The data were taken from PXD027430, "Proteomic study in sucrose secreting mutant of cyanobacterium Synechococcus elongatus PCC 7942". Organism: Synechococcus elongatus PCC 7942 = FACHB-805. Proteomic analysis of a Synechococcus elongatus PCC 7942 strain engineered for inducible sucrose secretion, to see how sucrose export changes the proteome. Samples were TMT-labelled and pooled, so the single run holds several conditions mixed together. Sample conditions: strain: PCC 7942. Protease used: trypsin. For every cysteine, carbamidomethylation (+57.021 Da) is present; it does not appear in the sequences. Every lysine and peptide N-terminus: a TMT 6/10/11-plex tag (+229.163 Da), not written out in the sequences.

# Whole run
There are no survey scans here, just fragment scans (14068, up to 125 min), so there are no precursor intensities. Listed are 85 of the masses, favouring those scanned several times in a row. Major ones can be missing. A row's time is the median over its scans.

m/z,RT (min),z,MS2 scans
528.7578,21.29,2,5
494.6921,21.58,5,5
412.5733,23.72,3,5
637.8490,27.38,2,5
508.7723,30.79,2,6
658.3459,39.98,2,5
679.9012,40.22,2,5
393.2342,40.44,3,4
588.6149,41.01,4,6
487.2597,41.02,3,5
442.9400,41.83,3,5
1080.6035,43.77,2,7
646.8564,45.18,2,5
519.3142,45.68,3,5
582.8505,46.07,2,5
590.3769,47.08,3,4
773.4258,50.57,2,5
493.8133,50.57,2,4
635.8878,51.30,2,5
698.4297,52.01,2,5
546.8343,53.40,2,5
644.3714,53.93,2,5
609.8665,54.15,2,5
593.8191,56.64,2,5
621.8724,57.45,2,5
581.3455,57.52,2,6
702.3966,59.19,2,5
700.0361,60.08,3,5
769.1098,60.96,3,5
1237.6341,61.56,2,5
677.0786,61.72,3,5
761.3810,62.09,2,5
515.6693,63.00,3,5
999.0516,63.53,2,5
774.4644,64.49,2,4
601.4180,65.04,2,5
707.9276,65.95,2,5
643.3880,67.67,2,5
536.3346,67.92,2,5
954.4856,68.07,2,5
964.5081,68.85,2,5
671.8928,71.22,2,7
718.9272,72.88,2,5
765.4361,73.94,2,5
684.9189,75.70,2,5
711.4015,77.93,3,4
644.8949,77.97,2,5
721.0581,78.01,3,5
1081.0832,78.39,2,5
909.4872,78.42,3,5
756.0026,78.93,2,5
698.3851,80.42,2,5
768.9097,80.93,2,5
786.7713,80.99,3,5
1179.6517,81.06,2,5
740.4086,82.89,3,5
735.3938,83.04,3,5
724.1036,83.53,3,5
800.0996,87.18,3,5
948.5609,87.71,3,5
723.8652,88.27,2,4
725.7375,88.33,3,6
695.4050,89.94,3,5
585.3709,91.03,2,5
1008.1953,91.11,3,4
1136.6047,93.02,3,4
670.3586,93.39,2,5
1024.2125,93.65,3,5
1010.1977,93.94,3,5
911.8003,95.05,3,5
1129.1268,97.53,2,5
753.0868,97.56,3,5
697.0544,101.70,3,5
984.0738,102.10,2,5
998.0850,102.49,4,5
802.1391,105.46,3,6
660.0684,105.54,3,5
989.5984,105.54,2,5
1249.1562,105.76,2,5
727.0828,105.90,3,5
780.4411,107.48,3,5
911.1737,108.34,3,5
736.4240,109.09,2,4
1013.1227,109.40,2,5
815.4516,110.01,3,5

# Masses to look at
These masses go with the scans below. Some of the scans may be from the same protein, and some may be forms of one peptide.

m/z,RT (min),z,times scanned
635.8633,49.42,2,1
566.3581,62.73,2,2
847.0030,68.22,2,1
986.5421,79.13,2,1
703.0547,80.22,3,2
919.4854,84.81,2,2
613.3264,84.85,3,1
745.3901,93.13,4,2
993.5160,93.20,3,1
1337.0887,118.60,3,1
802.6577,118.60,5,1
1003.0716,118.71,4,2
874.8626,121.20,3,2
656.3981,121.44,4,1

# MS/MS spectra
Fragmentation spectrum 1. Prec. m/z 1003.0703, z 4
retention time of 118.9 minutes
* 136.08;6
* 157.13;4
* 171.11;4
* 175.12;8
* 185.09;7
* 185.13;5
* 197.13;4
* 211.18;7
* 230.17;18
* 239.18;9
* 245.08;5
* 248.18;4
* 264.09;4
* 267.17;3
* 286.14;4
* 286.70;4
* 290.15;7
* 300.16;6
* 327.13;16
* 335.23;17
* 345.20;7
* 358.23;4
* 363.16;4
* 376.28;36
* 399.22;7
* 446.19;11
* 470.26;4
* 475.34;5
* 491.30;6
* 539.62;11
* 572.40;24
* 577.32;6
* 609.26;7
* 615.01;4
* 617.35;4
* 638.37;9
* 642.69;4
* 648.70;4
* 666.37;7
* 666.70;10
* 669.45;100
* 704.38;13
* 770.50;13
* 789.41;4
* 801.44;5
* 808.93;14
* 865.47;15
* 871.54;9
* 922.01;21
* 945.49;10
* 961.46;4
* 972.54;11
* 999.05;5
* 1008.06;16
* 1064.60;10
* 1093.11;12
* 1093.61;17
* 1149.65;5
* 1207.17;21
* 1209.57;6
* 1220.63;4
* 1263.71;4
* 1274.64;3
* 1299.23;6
Top candidate: QSTASPEEAEKLLTALGLDLALADELTTPPVK
Confidence: near certain, 99%
Assignments:
- y4, 669.45
- y1, 376.28
- y3, 572.40
- b13 2+, 922.01
- b19 2+, 1207.17
- cleaved tag, 230.17
- y4 2+, 335.23
- b17 2+ M+1, 1093.61
- b15 2+, 1008.06
- b12 2+, 865.47
- b11 2+, 808.93
- y5, 770.50
- b5, 704.38
- b17 2+, 1093.11
- b14 2+, 972.54
- b16 2+, 1064.60
- y6, 871.54
- int(LGLD), 399.22
- int(SP), 185.09
- b21 2+, 1299.23
- int(DLA), 300.16
- int(AL), 185.13
- b18 2+, 1149.65
- int(DE), 245.08
- y2, 475.34
- b15-H2O 2+, 999.05
- b6, 801.44
- y3 2+, 286.70
- b4, 617.35
- b1, 358.23
- b20 2+, 1263.71
- int(LG), 171.11
- int(GLD), 286.14
- int(PV), 197.13
- int(AL-CO), 157.13

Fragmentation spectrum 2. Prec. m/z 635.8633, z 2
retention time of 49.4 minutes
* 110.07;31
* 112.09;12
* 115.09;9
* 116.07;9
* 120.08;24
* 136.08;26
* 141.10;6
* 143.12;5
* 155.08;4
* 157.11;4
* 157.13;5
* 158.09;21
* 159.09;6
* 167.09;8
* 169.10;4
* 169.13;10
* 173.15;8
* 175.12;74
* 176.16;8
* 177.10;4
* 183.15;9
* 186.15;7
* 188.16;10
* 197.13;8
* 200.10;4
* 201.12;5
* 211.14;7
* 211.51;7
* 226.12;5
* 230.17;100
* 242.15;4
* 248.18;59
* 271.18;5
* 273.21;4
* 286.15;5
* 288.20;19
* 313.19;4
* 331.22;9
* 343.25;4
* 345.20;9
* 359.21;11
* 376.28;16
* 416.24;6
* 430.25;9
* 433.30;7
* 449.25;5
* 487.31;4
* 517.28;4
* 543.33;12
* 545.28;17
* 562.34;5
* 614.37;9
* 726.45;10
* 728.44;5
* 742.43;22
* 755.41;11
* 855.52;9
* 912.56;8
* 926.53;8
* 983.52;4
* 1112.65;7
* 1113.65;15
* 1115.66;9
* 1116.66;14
Top candidate: DAEPLVELR
Confidence: near certain, 99%
Assignments:
- cleaved tag, 230.17
- y1, 175.12
- y1-NH3, 158.09
- y2, 288.20
- b3, 545.28
- imm. R-NH3, 112.09
- b5, 755.41
- y6, 726.45
- b1, 345.20
- y8, 926.53
- b2, 416.24
- y2-NH3, 271.18
- a3, 517.28
- y1-H2O, 157.11
- b7, 983.52
Likely interfering peptide: EAIAQIIQR, 2+, precursor 635.89. Ions: b2 430.25, b3 543.33, b4 614.37, y6 728.44, b5 742.43, b6 855.52, y8 912.56

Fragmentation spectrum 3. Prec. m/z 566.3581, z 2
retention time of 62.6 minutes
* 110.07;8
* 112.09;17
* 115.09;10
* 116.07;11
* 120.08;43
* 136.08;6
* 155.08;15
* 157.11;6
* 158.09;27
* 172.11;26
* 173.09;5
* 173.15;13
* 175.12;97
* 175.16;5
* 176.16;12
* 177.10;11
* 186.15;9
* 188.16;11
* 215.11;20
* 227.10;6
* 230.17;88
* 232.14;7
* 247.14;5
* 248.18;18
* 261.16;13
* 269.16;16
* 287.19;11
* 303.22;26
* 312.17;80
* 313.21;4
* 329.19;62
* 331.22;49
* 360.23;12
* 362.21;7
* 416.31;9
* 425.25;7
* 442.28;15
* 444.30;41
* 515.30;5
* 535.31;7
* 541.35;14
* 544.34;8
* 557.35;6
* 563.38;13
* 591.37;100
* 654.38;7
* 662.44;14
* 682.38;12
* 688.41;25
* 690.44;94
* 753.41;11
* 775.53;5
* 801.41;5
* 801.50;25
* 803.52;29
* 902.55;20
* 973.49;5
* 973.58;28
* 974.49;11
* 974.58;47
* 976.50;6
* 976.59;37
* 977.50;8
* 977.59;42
Top candidate: TLFVIPGR
Confidence: near certain, 99%
Assignments:
- b3, 591.37
- y1, 175.12
- b4, 690.44
- cleaved tag, 230.17
- y3-NH3, 312.17
- y3, 329.19
- b1, 331.22
- imm. F, 120.08
- b2, 444.30
- b5, 803.52
- y1-NH3, 158.09
- a1, 303.22
- y6, 688.41
- y7, 801.50
- y2-NH3, 215.11
- imm. R-NH3, 112.09
- y4, 442.28
- int(PG), 155.08
- y5, 541.35
- a4, 662.44
- a3, 563.38
- int(LF), 261.16
- int(LFV), 360.23
- a2, 416.31
- y2, 232.14
- y4-NH3, 425.25
- y1-H2O, 157.11
- precursor-H2O 2+, 557.35
- a5, 775.53
- int(FV), 247.14

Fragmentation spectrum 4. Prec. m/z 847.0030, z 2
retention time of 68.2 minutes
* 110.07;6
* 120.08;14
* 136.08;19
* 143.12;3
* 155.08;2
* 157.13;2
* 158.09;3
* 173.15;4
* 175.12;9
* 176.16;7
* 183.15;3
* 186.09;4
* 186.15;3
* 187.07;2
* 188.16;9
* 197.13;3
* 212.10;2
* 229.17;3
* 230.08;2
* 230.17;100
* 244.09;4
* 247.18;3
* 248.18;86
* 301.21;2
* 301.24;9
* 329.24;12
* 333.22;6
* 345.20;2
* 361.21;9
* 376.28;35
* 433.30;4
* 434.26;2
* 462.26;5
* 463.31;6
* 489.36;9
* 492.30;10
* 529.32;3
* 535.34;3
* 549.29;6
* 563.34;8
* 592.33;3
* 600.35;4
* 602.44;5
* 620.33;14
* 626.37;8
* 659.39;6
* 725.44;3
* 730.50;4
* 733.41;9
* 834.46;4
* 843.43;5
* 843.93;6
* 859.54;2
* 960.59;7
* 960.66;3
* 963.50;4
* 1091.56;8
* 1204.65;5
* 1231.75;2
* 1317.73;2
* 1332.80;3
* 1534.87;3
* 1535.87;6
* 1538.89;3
Top candidate: MTSAITEQLLK
Confidence: near certain, 99%
Assignments:
- cleaved tag, 230.17
- y1, 376.28
- b4, 620.33
- b5, 733.41
- b1, 361.21
- y2, 489.36
- b8, 1091.56
- y6, 960.59
- b3, 549.29
- a1, 333.22
- b2, 462.26
- y3, 602.44
- b9, 1204.65
- b7, 963.50
- b6, 834.46
- y4, 730.50
- a4, 592.33
- y10, 1332.80
- y5, 859.54
- y9, 1231.75
- b10, 1317.73
- a2, 434.26

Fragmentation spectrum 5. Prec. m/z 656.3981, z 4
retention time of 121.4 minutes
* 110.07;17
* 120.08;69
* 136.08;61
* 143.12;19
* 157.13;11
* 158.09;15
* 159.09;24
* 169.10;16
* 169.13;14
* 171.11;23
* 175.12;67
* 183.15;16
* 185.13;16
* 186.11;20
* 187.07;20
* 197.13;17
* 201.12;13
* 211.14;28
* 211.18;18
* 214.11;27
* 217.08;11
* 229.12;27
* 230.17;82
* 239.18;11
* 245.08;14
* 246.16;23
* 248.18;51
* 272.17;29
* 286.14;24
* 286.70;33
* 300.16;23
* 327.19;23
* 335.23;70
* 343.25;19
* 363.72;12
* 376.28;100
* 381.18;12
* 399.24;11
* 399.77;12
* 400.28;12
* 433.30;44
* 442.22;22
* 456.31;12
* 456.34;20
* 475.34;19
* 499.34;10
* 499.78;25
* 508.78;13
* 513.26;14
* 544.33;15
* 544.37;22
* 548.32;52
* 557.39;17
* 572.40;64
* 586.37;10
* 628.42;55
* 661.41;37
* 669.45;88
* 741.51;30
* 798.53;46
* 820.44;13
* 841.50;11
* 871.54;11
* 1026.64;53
Against scan 1, this peptide measures about 1386.69 Da lighter. Shared peaks include that scan's y1, y2, y3, y3 2+, y4, y4 2+ and y6.
Top candidate: LLTALGLDLALADELTTPPVK
Confidence: near certain, 99%
Assignments:
- y1, 376.28
- y4, 669.45
- cleaved tag, 230.17
- y4 2+, 335.23
- y3, 572.40
- b4, 628.42
- b8, 1026.64
- b6, 798.53
- y3 2+, 286.70
- b5, 741.51
- int(GLD), 286.14
- int(DLA), 300.16
- b2, 456.34
- b1, 343.25
- y2, 475.34
- b3, 557.39
- y6, 871.54

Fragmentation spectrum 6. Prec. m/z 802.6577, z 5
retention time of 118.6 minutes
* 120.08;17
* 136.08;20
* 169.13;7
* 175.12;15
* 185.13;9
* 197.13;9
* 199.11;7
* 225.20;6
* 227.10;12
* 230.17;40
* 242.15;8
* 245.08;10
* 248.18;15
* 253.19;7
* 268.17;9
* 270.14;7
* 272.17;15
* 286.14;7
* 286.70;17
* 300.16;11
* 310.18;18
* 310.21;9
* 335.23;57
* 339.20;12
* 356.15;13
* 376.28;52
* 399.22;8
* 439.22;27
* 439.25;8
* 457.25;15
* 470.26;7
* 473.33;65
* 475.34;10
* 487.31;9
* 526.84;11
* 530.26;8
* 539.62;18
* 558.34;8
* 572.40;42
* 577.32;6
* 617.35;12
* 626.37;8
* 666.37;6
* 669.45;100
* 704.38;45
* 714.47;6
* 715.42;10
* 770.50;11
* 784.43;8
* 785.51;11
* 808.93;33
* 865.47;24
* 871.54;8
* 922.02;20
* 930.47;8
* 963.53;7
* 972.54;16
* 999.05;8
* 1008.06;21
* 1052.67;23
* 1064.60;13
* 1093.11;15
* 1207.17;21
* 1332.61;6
Same neutral mass as scan 1, in a different charge state and at about the same time. Shared peaks include that scan's y1, y2, y3, y3 2+, y4, y4 2+, y5 and y6.
Top candidate: QSTASPEEAEKLLTALGLDLALADELTTPPVK
Confidence: near certain, 99%
Assignments:
- y4, 669.45
- y4 2+, 335.23
- y1, 376.28
- b5, 704.38
- y3, 572.40
- cleaved tag, 230.17
- b11 2+, 808.93
- b12 2+, 865.47
- b19 2+, 1207.17
- b15 2+, 1008.06
- b13 2+, 922.02
- y3 2+, 286.70
- b14 2+, 972.54
- b17 2+, 1093.11
- b16 2+, 1064.60
- int(PEE), 356.15
- b4, 617.35
- int(PE), 227.10
- int(DLA), 300.16
- y5, 770.50
- y2, 475.34
- int(DE), 245.08
- int(AL), 185.13
- int(PV), 197.13
- int(EK), 487.31
- b15-H2O 2+, 999.05
- int(AEK), 558.34
- y6, 871.54
- int(LGLD), 399.22
- int(ALG), 242.15
- b7, 930.47
- b14-H2O 2+, 963.53
- int(PV-CO), 169.13
- int(GLD), 286.14
- int(TP), 199.11

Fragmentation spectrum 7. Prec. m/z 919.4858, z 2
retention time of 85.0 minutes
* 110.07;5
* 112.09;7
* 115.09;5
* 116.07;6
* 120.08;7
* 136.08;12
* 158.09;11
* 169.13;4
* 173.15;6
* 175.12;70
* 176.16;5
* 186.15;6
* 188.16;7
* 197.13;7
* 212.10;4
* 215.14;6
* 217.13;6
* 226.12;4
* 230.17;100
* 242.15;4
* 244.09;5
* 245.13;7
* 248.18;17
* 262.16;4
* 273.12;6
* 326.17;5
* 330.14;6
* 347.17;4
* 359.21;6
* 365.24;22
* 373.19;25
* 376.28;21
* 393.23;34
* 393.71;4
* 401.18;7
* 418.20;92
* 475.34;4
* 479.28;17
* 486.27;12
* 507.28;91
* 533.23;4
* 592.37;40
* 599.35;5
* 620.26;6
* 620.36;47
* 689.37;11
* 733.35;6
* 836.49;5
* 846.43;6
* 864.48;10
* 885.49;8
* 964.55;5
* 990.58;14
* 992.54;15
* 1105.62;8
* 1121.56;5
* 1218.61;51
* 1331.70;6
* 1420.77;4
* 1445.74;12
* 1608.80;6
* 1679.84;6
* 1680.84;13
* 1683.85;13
Top candidate: YNLPFQLLSDAGDR
Confidence: near certain, 99%
Assignments:
- cleaved tag, 230.17
- y4, 418.20
- b2, 507.28
- y1, 175.12
- y11, 1218.61
- b3, 620.36
- a3, 592.37
- b1, 393.23
- int(PFQ), 373.19
- a1, 365.24
- a2, 479.28
- b6, 992.54
- imm. Y, 136.08
- y13, 1445.74
- int(LPFQ), 486.27
- y1-NH3, 158.09
- b5, 864.48
- b7, 1105.62
- imm. R-NH3, 112.09
- imm. F, 120.08
- int(PF), 245.13
- y4-NH3, 401.18
- y7, 733.35
- y6, 620.26
- y3-NH3, 330.14
- y12, 1331.70
- y2-NH3, 273.12
- int(PF-CO), 217.13
- y8, 846.43
- y10, 1121.56
- a5, 836.49
- a6, 964.55
- int(DAG), 244.09
- int(PFQLL), 599.35
- b10, 1420.77
- y3, 347.17
- y5, 533.23
- int(QL), 242.15

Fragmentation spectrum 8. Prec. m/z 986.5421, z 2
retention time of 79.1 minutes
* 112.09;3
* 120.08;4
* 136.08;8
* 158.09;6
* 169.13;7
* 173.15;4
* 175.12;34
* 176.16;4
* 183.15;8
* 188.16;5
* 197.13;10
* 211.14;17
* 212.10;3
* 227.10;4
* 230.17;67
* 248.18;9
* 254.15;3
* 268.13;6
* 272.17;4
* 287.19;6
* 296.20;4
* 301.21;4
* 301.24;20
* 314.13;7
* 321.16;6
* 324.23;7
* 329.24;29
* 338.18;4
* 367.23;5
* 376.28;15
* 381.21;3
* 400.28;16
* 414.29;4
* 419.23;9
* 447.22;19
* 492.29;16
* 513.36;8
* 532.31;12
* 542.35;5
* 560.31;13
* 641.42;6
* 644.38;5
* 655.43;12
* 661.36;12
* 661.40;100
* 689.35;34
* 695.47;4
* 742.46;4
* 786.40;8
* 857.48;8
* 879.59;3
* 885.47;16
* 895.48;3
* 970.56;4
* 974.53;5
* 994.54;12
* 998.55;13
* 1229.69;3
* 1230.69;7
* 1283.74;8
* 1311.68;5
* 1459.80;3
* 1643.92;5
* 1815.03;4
Top candidate: GCLEPVIPTDPLIYR
Confidence: near certain, 99%
Assignments:
- y5, 661.40
- cleaved tag, 230.17
- y1, 175.12
- b4, 689.35
- b2, 447.22
- int(IP), 211.14
- b6, 885.47
- b3, 560.31
- b7, 998.55
- a4, 661.36
- a3, 532.31
- int(PV), 197.13
- a2, 419.23
- y11, 1283.74
- a6, 857.48
- int(IP-CO), 183.15
- b5, 786.40
- imm. Y, 136.08
- int(PV-CO), 169.13
- int(PLI), 324.23
- int(PTD), 314.13
- y2-NH3, 321.16
- b1, 287.19
- y1-NH3, 158.09
- y5-NH3, 644.38
- b10, 1311.68
- y8, 974.53
- y2, 338.18
- a7, 970.56
- int(EP), 227.10
- imm. R-NH3, 112.09
Likely interfering peptide: VAIQTPVYALALTPER, 2+, precursor 986.08. Ions: b2 400.28, b3 513.36, b4 641.42, b5 742.46, y11 1229.69

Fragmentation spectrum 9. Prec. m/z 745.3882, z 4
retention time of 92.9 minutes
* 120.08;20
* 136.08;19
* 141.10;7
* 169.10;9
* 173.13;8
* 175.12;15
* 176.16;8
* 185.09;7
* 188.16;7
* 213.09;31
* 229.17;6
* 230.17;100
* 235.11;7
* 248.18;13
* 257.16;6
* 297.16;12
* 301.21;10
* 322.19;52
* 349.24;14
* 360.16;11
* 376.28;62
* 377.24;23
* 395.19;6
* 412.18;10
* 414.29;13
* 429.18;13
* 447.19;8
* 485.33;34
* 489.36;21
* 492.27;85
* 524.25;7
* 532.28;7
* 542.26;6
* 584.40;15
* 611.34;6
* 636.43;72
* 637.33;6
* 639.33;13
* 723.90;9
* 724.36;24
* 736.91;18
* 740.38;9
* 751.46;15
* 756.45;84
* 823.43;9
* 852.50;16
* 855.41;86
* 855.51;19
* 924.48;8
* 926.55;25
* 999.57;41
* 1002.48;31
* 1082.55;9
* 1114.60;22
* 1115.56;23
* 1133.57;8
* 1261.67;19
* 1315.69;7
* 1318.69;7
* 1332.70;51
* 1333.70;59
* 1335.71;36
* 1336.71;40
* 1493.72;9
Top candidate: AIAVGDVAPDFSLPAQDGTTVSLSDFR
Confidence: near certain, 99%
Assignments:
- cleaved tag, 230.17
- b6, 756.45
- y2, 322.19
- b3, 485.33
- b8, 926.55
- y6, 724.36
- imm. F, 120.08
- b7, 855.51
- b4, 584.40
- y1, 175.12
- b2, 414.29
- int(PAQ), 297.16
- int(PDF), 360.16
- int(PAQD), 412.18
- b1, 301.21
- y7, 823.43
- y10, 1082.55
- y14, 1493.72
- y8, 924.48
- int(PDFS), 447.19
- y4, 524.25
- y5, 637.33
Likely interfering peptide: FDFTDFLK, 2+, precursor 745.92. Ions: y1 376.28, y2 489.36, b2 492.27, y3 636.43, b3 639.33, b4 740.38, y4 751.46, y5 852.50, b5 855.41, y6 999.57, b6 1002.48, y7 1114.60, b7 1115.56

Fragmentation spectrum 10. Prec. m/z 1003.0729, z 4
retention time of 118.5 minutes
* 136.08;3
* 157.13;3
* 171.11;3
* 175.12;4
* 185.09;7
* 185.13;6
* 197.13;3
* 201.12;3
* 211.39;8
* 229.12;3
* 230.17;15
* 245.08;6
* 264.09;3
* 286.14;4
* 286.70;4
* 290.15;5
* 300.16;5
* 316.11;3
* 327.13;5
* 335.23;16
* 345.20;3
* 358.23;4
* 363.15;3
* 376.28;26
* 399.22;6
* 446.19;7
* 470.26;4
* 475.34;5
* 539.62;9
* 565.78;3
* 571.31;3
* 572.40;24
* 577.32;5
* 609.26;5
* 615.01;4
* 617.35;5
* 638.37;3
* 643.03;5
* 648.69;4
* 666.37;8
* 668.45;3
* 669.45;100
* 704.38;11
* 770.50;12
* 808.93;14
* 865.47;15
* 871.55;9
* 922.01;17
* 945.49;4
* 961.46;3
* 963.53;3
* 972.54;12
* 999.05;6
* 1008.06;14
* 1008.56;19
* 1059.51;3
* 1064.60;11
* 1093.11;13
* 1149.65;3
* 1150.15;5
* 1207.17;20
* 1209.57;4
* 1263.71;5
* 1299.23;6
Same neutral mass as scan 6, in a different charge state and at about the same time. The peaks in common include that scan's y1, y2, y3, y3 2+, y4, y4 2+, y5 and y6.
Top candidate: QSTASPEEAEKLLTALGLDLALADELTTPPVK
Confidence: near certain, 99%
Assignments:
- y4, 669.45
- y1, 376.28
- y3, 572.40
- b19 2+, 1207.17
- b15 2+ M+1, 1008.56
- b13 2+, 922.01
- y4 2+, 335.23
- cleaved tag, 230.17
- b12 2+, 865.47
- b11 2+, 808.93
- b15 2+, 1008.06
- b17 2+, 1093.11
- b14 2+, 972.54
- y5, 770.50
- b16 2+, 1064.60
- b5, 704.38
- y6, 871.55
- int(SP), 185.09
- b21 2+, 1299.23
- b15-H2O 2+, 999.05
- int(AL), 185.13
- int(LGLD), 399.22
- int(DE), 245.08
- int(DLA), 300.16
- b4, 617.35
- y2, 475.34
- b20 2+, 1263.71
- b18 2+ M+1, 1150.15
- y3 2+, 286.70
- b1, 358.23
- int(GLD), 286.14
- int(AL-CO), 157.13
- b14-H2O 2+, 963.53
- int(PV), 197.13
- int(LD), 229.12
- int(LG), 171.11
- b18 2+, 1149.65
- int(ADE), 316.11
- b8, 1059.51
- int(LD-CO), 201.12

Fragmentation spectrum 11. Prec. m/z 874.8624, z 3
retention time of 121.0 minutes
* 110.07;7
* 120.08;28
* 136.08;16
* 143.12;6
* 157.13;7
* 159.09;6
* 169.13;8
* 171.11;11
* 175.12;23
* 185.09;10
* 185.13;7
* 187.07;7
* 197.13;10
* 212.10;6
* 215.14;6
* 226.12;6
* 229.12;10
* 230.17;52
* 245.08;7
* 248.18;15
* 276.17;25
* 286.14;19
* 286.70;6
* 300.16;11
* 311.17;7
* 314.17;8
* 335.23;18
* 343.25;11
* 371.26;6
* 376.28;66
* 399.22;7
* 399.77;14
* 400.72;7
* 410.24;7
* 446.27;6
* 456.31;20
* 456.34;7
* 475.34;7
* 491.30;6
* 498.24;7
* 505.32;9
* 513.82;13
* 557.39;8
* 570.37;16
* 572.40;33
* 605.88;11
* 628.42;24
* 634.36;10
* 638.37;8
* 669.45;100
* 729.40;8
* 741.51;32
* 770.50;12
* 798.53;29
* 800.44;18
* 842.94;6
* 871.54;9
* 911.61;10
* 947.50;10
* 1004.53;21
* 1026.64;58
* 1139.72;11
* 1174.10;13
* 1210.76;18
The same neutral mass as scan 5, at another charge and at about the same time. The peaks in common include that scan's b8, y1, y2, y3, y3 2+, y4, y4 2+ and y6.
Top candidate: LLTALGLDLALADELTTPPVK
Confidence: near certain, 99%
Assignments:
- y4, 669.45
- y1, 376.28
- b8, 1026.64
- cleaved tag, 230.17
- y3, 572.40
- b5, 741.51
- b6, 798.53
- b4, 628.42
- int(GLD), 286.14
- y4 2+, 335.23
- b10, 1210.76
- y5, 770.50
- b9, 1139.72
- int(DLA), 300.16
- int(LG), 171.11
- b1, 343.25
- b7, 911.61
- int(PV), 197.13
- int(LD), 229.12
- y6, 871.54
- int(PV-CO), 169.13
- b3, 557.39
- int(AL), 185.13
- b2, 456.34
- int(DE), 245.08
- int(LGLD), 399.22
- int(AD), 187.07
- y2, 475.34
- int(AL-CO), 157.13
- y3 2+, 286.70
- int(LG-CO), 143.12
- int(LT), 215.14

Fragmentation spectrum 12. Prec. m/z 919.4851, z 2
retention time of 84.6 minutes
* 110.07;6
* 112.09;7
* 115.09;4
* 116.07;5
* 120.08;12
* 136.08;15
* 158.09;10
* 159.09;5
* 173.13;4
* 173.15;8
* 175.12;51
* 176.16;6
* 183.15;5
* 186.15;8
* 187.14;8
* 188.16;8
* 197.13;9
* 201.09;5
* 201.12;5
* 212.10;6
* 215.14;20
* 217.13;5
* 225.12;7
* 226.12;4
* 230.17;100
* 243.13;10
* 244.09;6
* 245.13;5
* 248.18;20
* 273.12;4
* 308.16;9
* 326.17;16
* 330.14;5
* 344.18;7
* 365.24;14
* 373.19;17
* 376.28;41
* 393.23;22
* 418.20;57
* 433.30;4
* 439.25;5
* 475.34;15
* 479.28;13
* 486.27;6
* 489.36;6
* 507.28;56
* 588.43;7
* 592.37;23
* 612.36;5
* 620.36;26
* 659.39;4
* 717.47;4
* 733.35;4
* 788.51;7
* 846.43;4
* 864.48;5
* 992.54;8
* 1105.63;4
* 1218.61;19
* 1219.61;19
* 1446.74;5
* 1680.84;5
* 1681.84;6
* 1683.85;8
The same precursor as scan 7 and at about the same time. Recurring here: that scan's b5, b6, b7, y1, y4, y7, y8 and y11.
Top candidate: YNLPFQLLSDAGDR
Confidence: near certain, 99%
Assignments:
- cleaved tag, 230.17
- y4, 418.20
- b2, 507.28
- y1, 175.12
- b3, 620.36
- a3, 592.37
- b1, 393.23
- y11 M+1, 1219.61
- y11, 1218.61
- int(PFQ), 373.19
- imm. Y, 136.08
- a1, 365.24
- a2, 479.28
- imm. F, 120.08
- y1-NH3, 158.09
- b6, 992.54
- imm. R-NH3, 112.09
- int(LPFQ), 486.27
- int(DAG), 244.09
- int(PF-CO), 217.13
- y3-NH3, 330.14
- int(PF), 245.13
- int(LS), 201.12
- b5, 864.48
- int(LS-CO), 173.13
- y2-NH3, 273.12
- y8, 846.43
- b7, 1105.63
- y7, 733.35

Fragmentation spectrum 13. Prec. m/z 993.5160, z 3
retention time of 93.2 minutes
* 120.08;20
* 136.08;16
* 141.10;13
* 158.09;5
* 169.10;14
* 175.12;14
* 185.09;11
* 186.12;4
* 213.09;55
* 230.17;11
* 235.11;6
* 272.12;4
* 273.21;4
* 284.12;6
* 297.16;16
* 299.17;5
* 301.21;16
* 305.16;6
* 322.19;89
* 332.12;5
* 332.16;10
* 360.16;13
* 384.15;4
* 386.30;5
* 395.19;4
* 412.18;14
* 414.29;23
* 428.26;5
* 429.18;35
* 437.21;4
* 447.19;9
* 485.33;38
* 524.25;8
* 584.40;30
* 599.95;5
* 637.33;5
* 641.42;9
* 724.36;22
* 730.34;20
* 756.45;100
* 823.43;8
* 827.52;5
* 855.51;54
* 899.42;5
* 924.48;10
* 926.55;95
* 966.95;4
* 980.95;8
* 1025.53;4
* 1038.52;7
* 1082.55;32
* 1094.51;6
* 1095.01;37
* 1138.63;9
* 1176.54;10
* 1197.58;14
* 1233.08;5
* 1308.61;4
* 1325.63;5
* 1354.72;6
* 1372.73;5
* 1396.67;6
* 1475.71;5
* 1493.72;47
Same neutral mass as scan 9, at another charge and at about the same time. Shared peaks include scan 9's y2, y4, y5, y6, y7, y8, y10 and y14.
Top candidate: AIAVGDVAPDFSLPAQDGTTVSLSDFR
Confidence: near certain, 99%
Assignments:
- b6, 756.45
- b8, 926.55
- y2, 322.19
- int(PD), 213.09
- b7, 855.51
- y14, 1493.72
- b3, 485.33
- y10, 1082.55
- b4, 584.40
- b2, 414.29
- y6, 724.36
- imm. F, 120.08
- int(PAQ), 297.16
- b1, 301.21
- int(AP), 169.10
- int(PAQD), 412.18
- y11, 1197.58
- y1, 175.12
- int(AP-CO), 141.10
- int(PDF), 360.16
- int(PD-CO), 185.09
- cleaved tag, 230.17
- y8, 924.48
- int(PDFS), 447.19
- b5, 641.42
- b10, 1138.63
- y4, 524.25
- y7, 823.43
- b12-H2O, 1354.72
- int(APD), 284.12
- int(FS), 235.11
- y2-NH3, 305.16
- y13, 1396.67
- y1-NH3, 158.09
- a7, 827.52
- a2, 386.30
- y14-H2O, 1475.71
- y5, 637.33
- y12, 1325.63
- b12, 1372.73
- y9, 1025.53
- int(VGD), 272.12
- a1, 273.21
- y12-NH3, 1308.61
- y3, 437.21

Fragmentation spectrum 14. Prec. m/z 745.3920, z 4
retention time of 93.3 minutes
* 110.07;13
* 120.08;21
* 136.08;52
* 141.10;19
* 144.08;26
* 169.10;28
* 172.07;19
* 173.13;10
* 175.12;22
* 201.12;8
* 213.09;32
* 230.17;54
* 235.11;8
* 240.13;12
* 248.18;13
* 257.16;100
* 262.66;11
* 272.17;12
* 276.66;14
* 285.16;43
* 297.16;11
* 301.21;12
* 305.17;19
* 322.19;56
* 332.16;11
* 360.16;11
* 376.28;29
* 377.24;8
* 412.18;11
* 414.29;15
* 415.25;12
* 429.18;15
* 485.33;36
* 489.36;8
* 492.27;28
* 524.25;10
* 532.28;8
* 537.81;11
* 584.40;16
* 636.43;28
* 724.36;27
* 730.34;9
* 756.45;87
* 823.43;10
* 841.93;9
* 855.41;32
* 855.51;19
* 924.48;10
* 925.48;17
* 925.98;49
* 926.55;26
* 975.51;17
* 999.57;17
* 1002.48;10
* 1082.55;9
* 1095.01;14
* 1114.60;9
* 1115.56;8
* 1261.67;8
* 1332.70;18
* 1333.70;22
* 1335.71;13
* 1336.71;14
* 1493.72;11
The same neutral mass as scan 13, at another charge and at about the same time. Recurring here: that scan's y1, y2, y4, y6, y7, y8, y10 and y14.
Top candidate: AIAVGDVAPDFSLPAQDGTTVSLSDFR
Confidence: near certain, 99%
Assignments:
- b6, 756.45
- y2, 322.19
- cleaved tag, 230.17
- b3, 485.33
- y6, 724.36
- b8, 926.55
- y1, 175.12
- imm. F, 120.08
- b7, 855.51
- b4, 584.40
- b2, 414.29
- b1, 301.21
- int(PDF), 360.16
- int(PAQ), 297.16
- y14, 1493.72
- int(PAQD), 412.18
- y4, 524.25
- y7, 823.43
- y8, 924.48
- y10, 1082.55
Likely interfering peptide: FDFTDFLK, 2+, precursor 745.92. Ions: y1 376.28, y2 489.36, b2 492.27, y3 636.43, b5 855.41, y6 999.57, b6 1002.48, y7 1114.60, b7 1115.56

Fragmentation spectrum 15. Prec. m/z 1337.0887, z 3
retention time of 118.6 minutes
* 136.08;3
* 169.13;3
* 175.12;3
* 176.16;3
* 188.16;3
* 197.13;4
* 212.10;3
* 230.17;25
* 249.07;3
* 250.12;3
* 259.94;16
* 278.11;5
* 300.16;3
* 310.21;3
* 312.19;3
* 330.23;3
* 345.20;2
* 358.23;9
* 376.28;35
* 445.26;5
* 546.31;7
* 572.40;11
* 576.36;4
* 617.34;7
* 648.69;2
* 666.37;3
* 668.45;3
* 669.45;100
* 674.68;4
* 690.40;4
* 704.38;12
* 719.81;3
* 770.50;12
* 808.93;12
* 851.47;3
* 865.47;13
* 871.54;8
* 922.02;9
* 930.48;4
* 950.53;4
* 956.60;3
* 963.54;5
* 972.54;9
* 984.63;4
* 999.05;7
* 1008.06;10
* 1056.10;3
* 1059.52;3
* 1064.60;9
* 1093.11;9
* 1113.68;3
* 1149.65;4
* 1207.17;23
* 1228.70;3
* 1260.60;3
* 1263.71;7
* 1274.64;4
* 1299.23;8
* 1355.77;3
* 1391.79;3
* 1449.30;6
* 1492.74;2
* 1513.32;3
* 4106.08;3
The same neutral mass as scan 1, in a different charge state and at about the same time. Recurring here: scan 1's b19 2+, b20 2+, b21 2+, y1, y3, y4, y5 and y6.
Top candidate: QSTASPEEAEKLLTALGLDLALADELTTPPVK
Confidence: near certain, 99%
Assignments:
- y4, 669.45
- y1, 376.28
- cleaved tag, 230.17
- b19 2+, 1207.17
- b12 2+, 865.47
- y5, 770.50
- b5, 704.38
- b11 2+, 808.93
- y3, 572.40
- b15 2+, 1008.06
- b14 2+, 972.54
- b17 2+, 1093.11
- b16 2+, 1064.60
- b1, 358.23
- b13 2+, 922.02
- b21 2+, 1299.23
- y6, 871.54
- b4, 617.34
- b15-H2O 2+, 999.05
- b3, 546.31
- b20 2+, 1263.71
- b2, 445.26
- b14-H2O 2+, 963.54
- b7, 930.48
- b18 2+, 1149.65
- int(PV), 197.13
- y7, 984.63
- int(PV-CO), 169.13
- int(DLA), 300.16
- b25 2+, 1513.32
- a1, 330.23
- y8, 1113.68
- b8, 1059.52
- y9, 1228.70
- b22 2+, 1355.77

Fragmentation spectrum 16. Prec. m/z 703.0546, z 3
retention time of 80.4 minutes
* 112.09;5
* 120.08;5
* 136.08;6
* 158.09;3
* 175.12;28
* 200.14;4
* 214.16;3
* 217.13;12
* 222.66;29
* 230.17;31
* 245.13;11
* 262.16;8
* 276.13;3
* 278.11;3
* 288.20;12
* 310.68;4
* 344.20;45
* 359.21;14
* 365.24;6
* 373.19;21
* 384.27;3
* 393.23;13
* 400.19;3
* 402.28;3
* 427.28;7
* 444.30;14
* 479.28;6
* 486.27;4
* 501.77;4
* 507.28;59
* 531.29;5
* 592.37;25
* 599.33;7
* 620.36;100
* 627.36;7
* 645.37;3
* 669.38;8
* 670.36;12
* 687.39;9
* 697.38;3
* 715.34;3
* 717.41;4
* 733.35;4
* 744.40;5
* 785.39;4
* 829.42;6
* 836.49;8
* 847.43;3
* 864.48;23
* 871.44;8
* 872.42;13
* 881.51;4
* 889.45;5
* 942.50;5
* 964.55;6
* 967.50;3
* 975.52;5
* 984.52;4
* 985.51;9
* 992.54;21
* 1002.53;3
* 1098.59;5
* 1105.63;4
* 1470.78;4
Against scan 7, this peptide measures about 269.18 Da heavier. Recurring here: scan 7's b1, b2, b3, b5, b6, b7 and y1. Shifted by that mass: scan 7's y4 to 687.39 (y6 here), y6 to 889.45 (y8 here), y7 to 1002.53 (y9 here).
Top candidate: YNLPFQLLSDAGDRLR
Confidence: near certain, 99%
Assignments:
- b3, 620.36
- b2, 507.28
- y6 2+, 344.20
- cleaved tag, 230.17
- y3 2+, 222.66
- y1, 175.12
- a3, 592.37
- b5, 864.48
- int(PFQ), 373.19
- b6, 992.54
- y3, 444.30
- y8-NH3, 872.42
- b1, 393.23
- y2, 288.20
- int(PF-CO), 217.13
- y6-NH3, 670.36
- int(PF), 245.13
- y6, 687.39
- y9-NH3, 985.51
- y6-H2O, 669.38
- a5, 836.49
- y8-H2O, 871.44
- y3-NH3, 427.28
- y5-NH3, 599.33
- a1, 365.24
- imm. Y, 136.08
- a2, 479.28
- a6, 964.55
- y13 2+, 744.40
- y8, 889.45
- b6-NH3, 975.52
- imm. F, 120.08
- imm. R-NH3, 112.09
- y10-NH3, 1098.59
- b7, 1105.63
- int(LPFQ), 486.27
- y7-NH3, 785.39
- y9 2+, 501.77
- y9-H2O, 984.52
- y13-NH3, 1470.78
- b4, 717.41
- y1-NH3, 158.09
- int(AGDR), 400.19
- int(FQ), 276.13
- y9, 1002.53
- precursor-NH3 3+, 697.38

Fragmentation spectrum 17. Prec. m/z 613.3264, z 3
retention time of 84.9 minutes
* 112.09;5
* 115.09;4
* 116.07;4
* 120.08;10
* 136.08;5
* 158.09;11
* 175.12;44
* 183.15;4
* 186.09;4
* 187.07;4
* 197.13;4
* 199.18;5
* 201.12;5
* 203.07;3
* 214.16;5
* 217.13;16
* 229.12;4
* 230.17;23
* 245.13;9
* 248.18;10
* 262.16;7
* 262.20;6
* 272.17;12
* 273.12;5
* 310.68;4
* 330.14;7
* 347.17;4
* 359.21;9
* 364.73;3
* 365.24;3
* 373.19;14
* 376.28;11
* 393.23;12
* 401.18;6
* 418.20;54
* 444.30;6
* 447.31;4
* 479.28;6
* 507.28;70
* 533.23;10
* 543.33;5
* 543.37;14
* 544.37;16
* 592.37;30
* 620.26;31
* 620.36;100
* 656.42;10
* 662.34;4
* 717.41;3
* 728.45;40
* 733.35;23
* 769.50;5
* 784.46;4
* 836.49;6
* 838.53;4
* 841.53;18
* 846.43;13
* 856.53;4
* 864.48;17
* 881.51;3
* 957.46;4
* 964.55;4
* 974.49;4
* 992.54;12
The same neutral mass as scan 7, at another charge and at about the same time. The peaks in common include that scan's b6, y1, y3, y4, y5, y6, y7 and y8.
Top candidate: YNLPFQLLSDAGDR
Confidence: near certain, 99%
Assignments:
- b3, 620.36
- b2, 507.28
- y4, 418.20
- y1, 175.12
- y6, 620.26
- a3, 592.37
- cleaved tag, 230.17
- y7, 733.35
- b5, 864.48
- int(PF-CO), 217.13
- int(PFQ), 373.19
- y8, 846.43
- b6, 992.54
- b1, 393.23
- y1-NH3, 158.09
- y5, 533.23
- imm. F, 120.08
- int(PF), 245.13
- y3-NH3, 330.14
- a2, 479.28
- a5, 836.49
- y4-NH3, 401.18
- y2-NH3, 273.12
- int(LS), 201.12
- imm. R-NH3, 112.09
- imm. Y, 136.08
- y3, 347.17
- a6, 964.55
- y9-NH3, 957.46
- int(DA), 187.07
- y9, 974.49
- int(SD), 203.07
- b4, 717.41
- a1, 365.24

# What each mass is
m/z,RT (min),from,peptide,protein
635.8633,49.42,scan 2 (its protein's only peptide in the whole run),DAEPLVELR,ATPase (Q31RD7) (rests on one peptide)
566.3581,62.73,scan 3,TLFVIPGR,thioredoxin-dependent peroxiredoxin (Q31LU7)
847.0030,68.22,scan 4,MTSAITEQLLK,cynS
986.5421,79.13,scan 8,GCLEPVIPTDPLIYR,cynS
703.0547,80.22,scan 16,YNLPFQLLSDAGDRLR,thioredoxin-dependent peroxiredoxin (Q31LU7)
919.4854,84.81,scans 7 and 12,YNLPFQLLSDAGDR,thioredoxin-dependent peroxiredoxin (Q31LU7)
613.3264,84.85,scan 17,YNLPFQLLSDAGDR,thioredoxin-dependent peroxiredoxin (Q31LU7)
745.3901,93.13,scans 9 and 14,AIAVGDVAPDFSLPAQDGTTVSLSDFR,thioredoxin-dependent peroxiredoxin (Q31LU7)
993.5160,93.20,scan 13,AIAVGDVAPDFSLPAQDGTTVSLSDFR,thioredoxin-dependent peroxiredoxin (Q31LU7)
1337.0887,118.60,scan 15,QSTASPEEAEKLLTALGLDLALADELTTPPVK,cynS
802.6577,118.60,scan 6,QSTASPEEAEKLLTALGLDLALADELTTPPVK,cynS
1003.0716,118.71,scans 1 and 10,QSTASPEEAEKLLTALGLDLALADELTTPPVK,cynS
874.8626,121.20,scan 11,LLTALGLDLALADELTTPPVK,cynS
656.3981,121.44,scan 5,LLTALGLDLALADELTTPPVK,cynS

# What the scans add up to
- Scans 1, 4, 5, 6, 8, 10, 11 and 15: 4 peptides of Cyanate hydratase (cynS, Q59948). These scans cover residues 1-11 and 41-87 of its 146 residues.
- Scans 3, 7, 9, 12, 13, 14, 16 and 17: 4 peptides of thioredoxin-dependent peroxiredoxin (Synpcc7942_1942, Q31LU7). These scans cover residues 2-28, 85-100 and 108-115 of its 150 residues.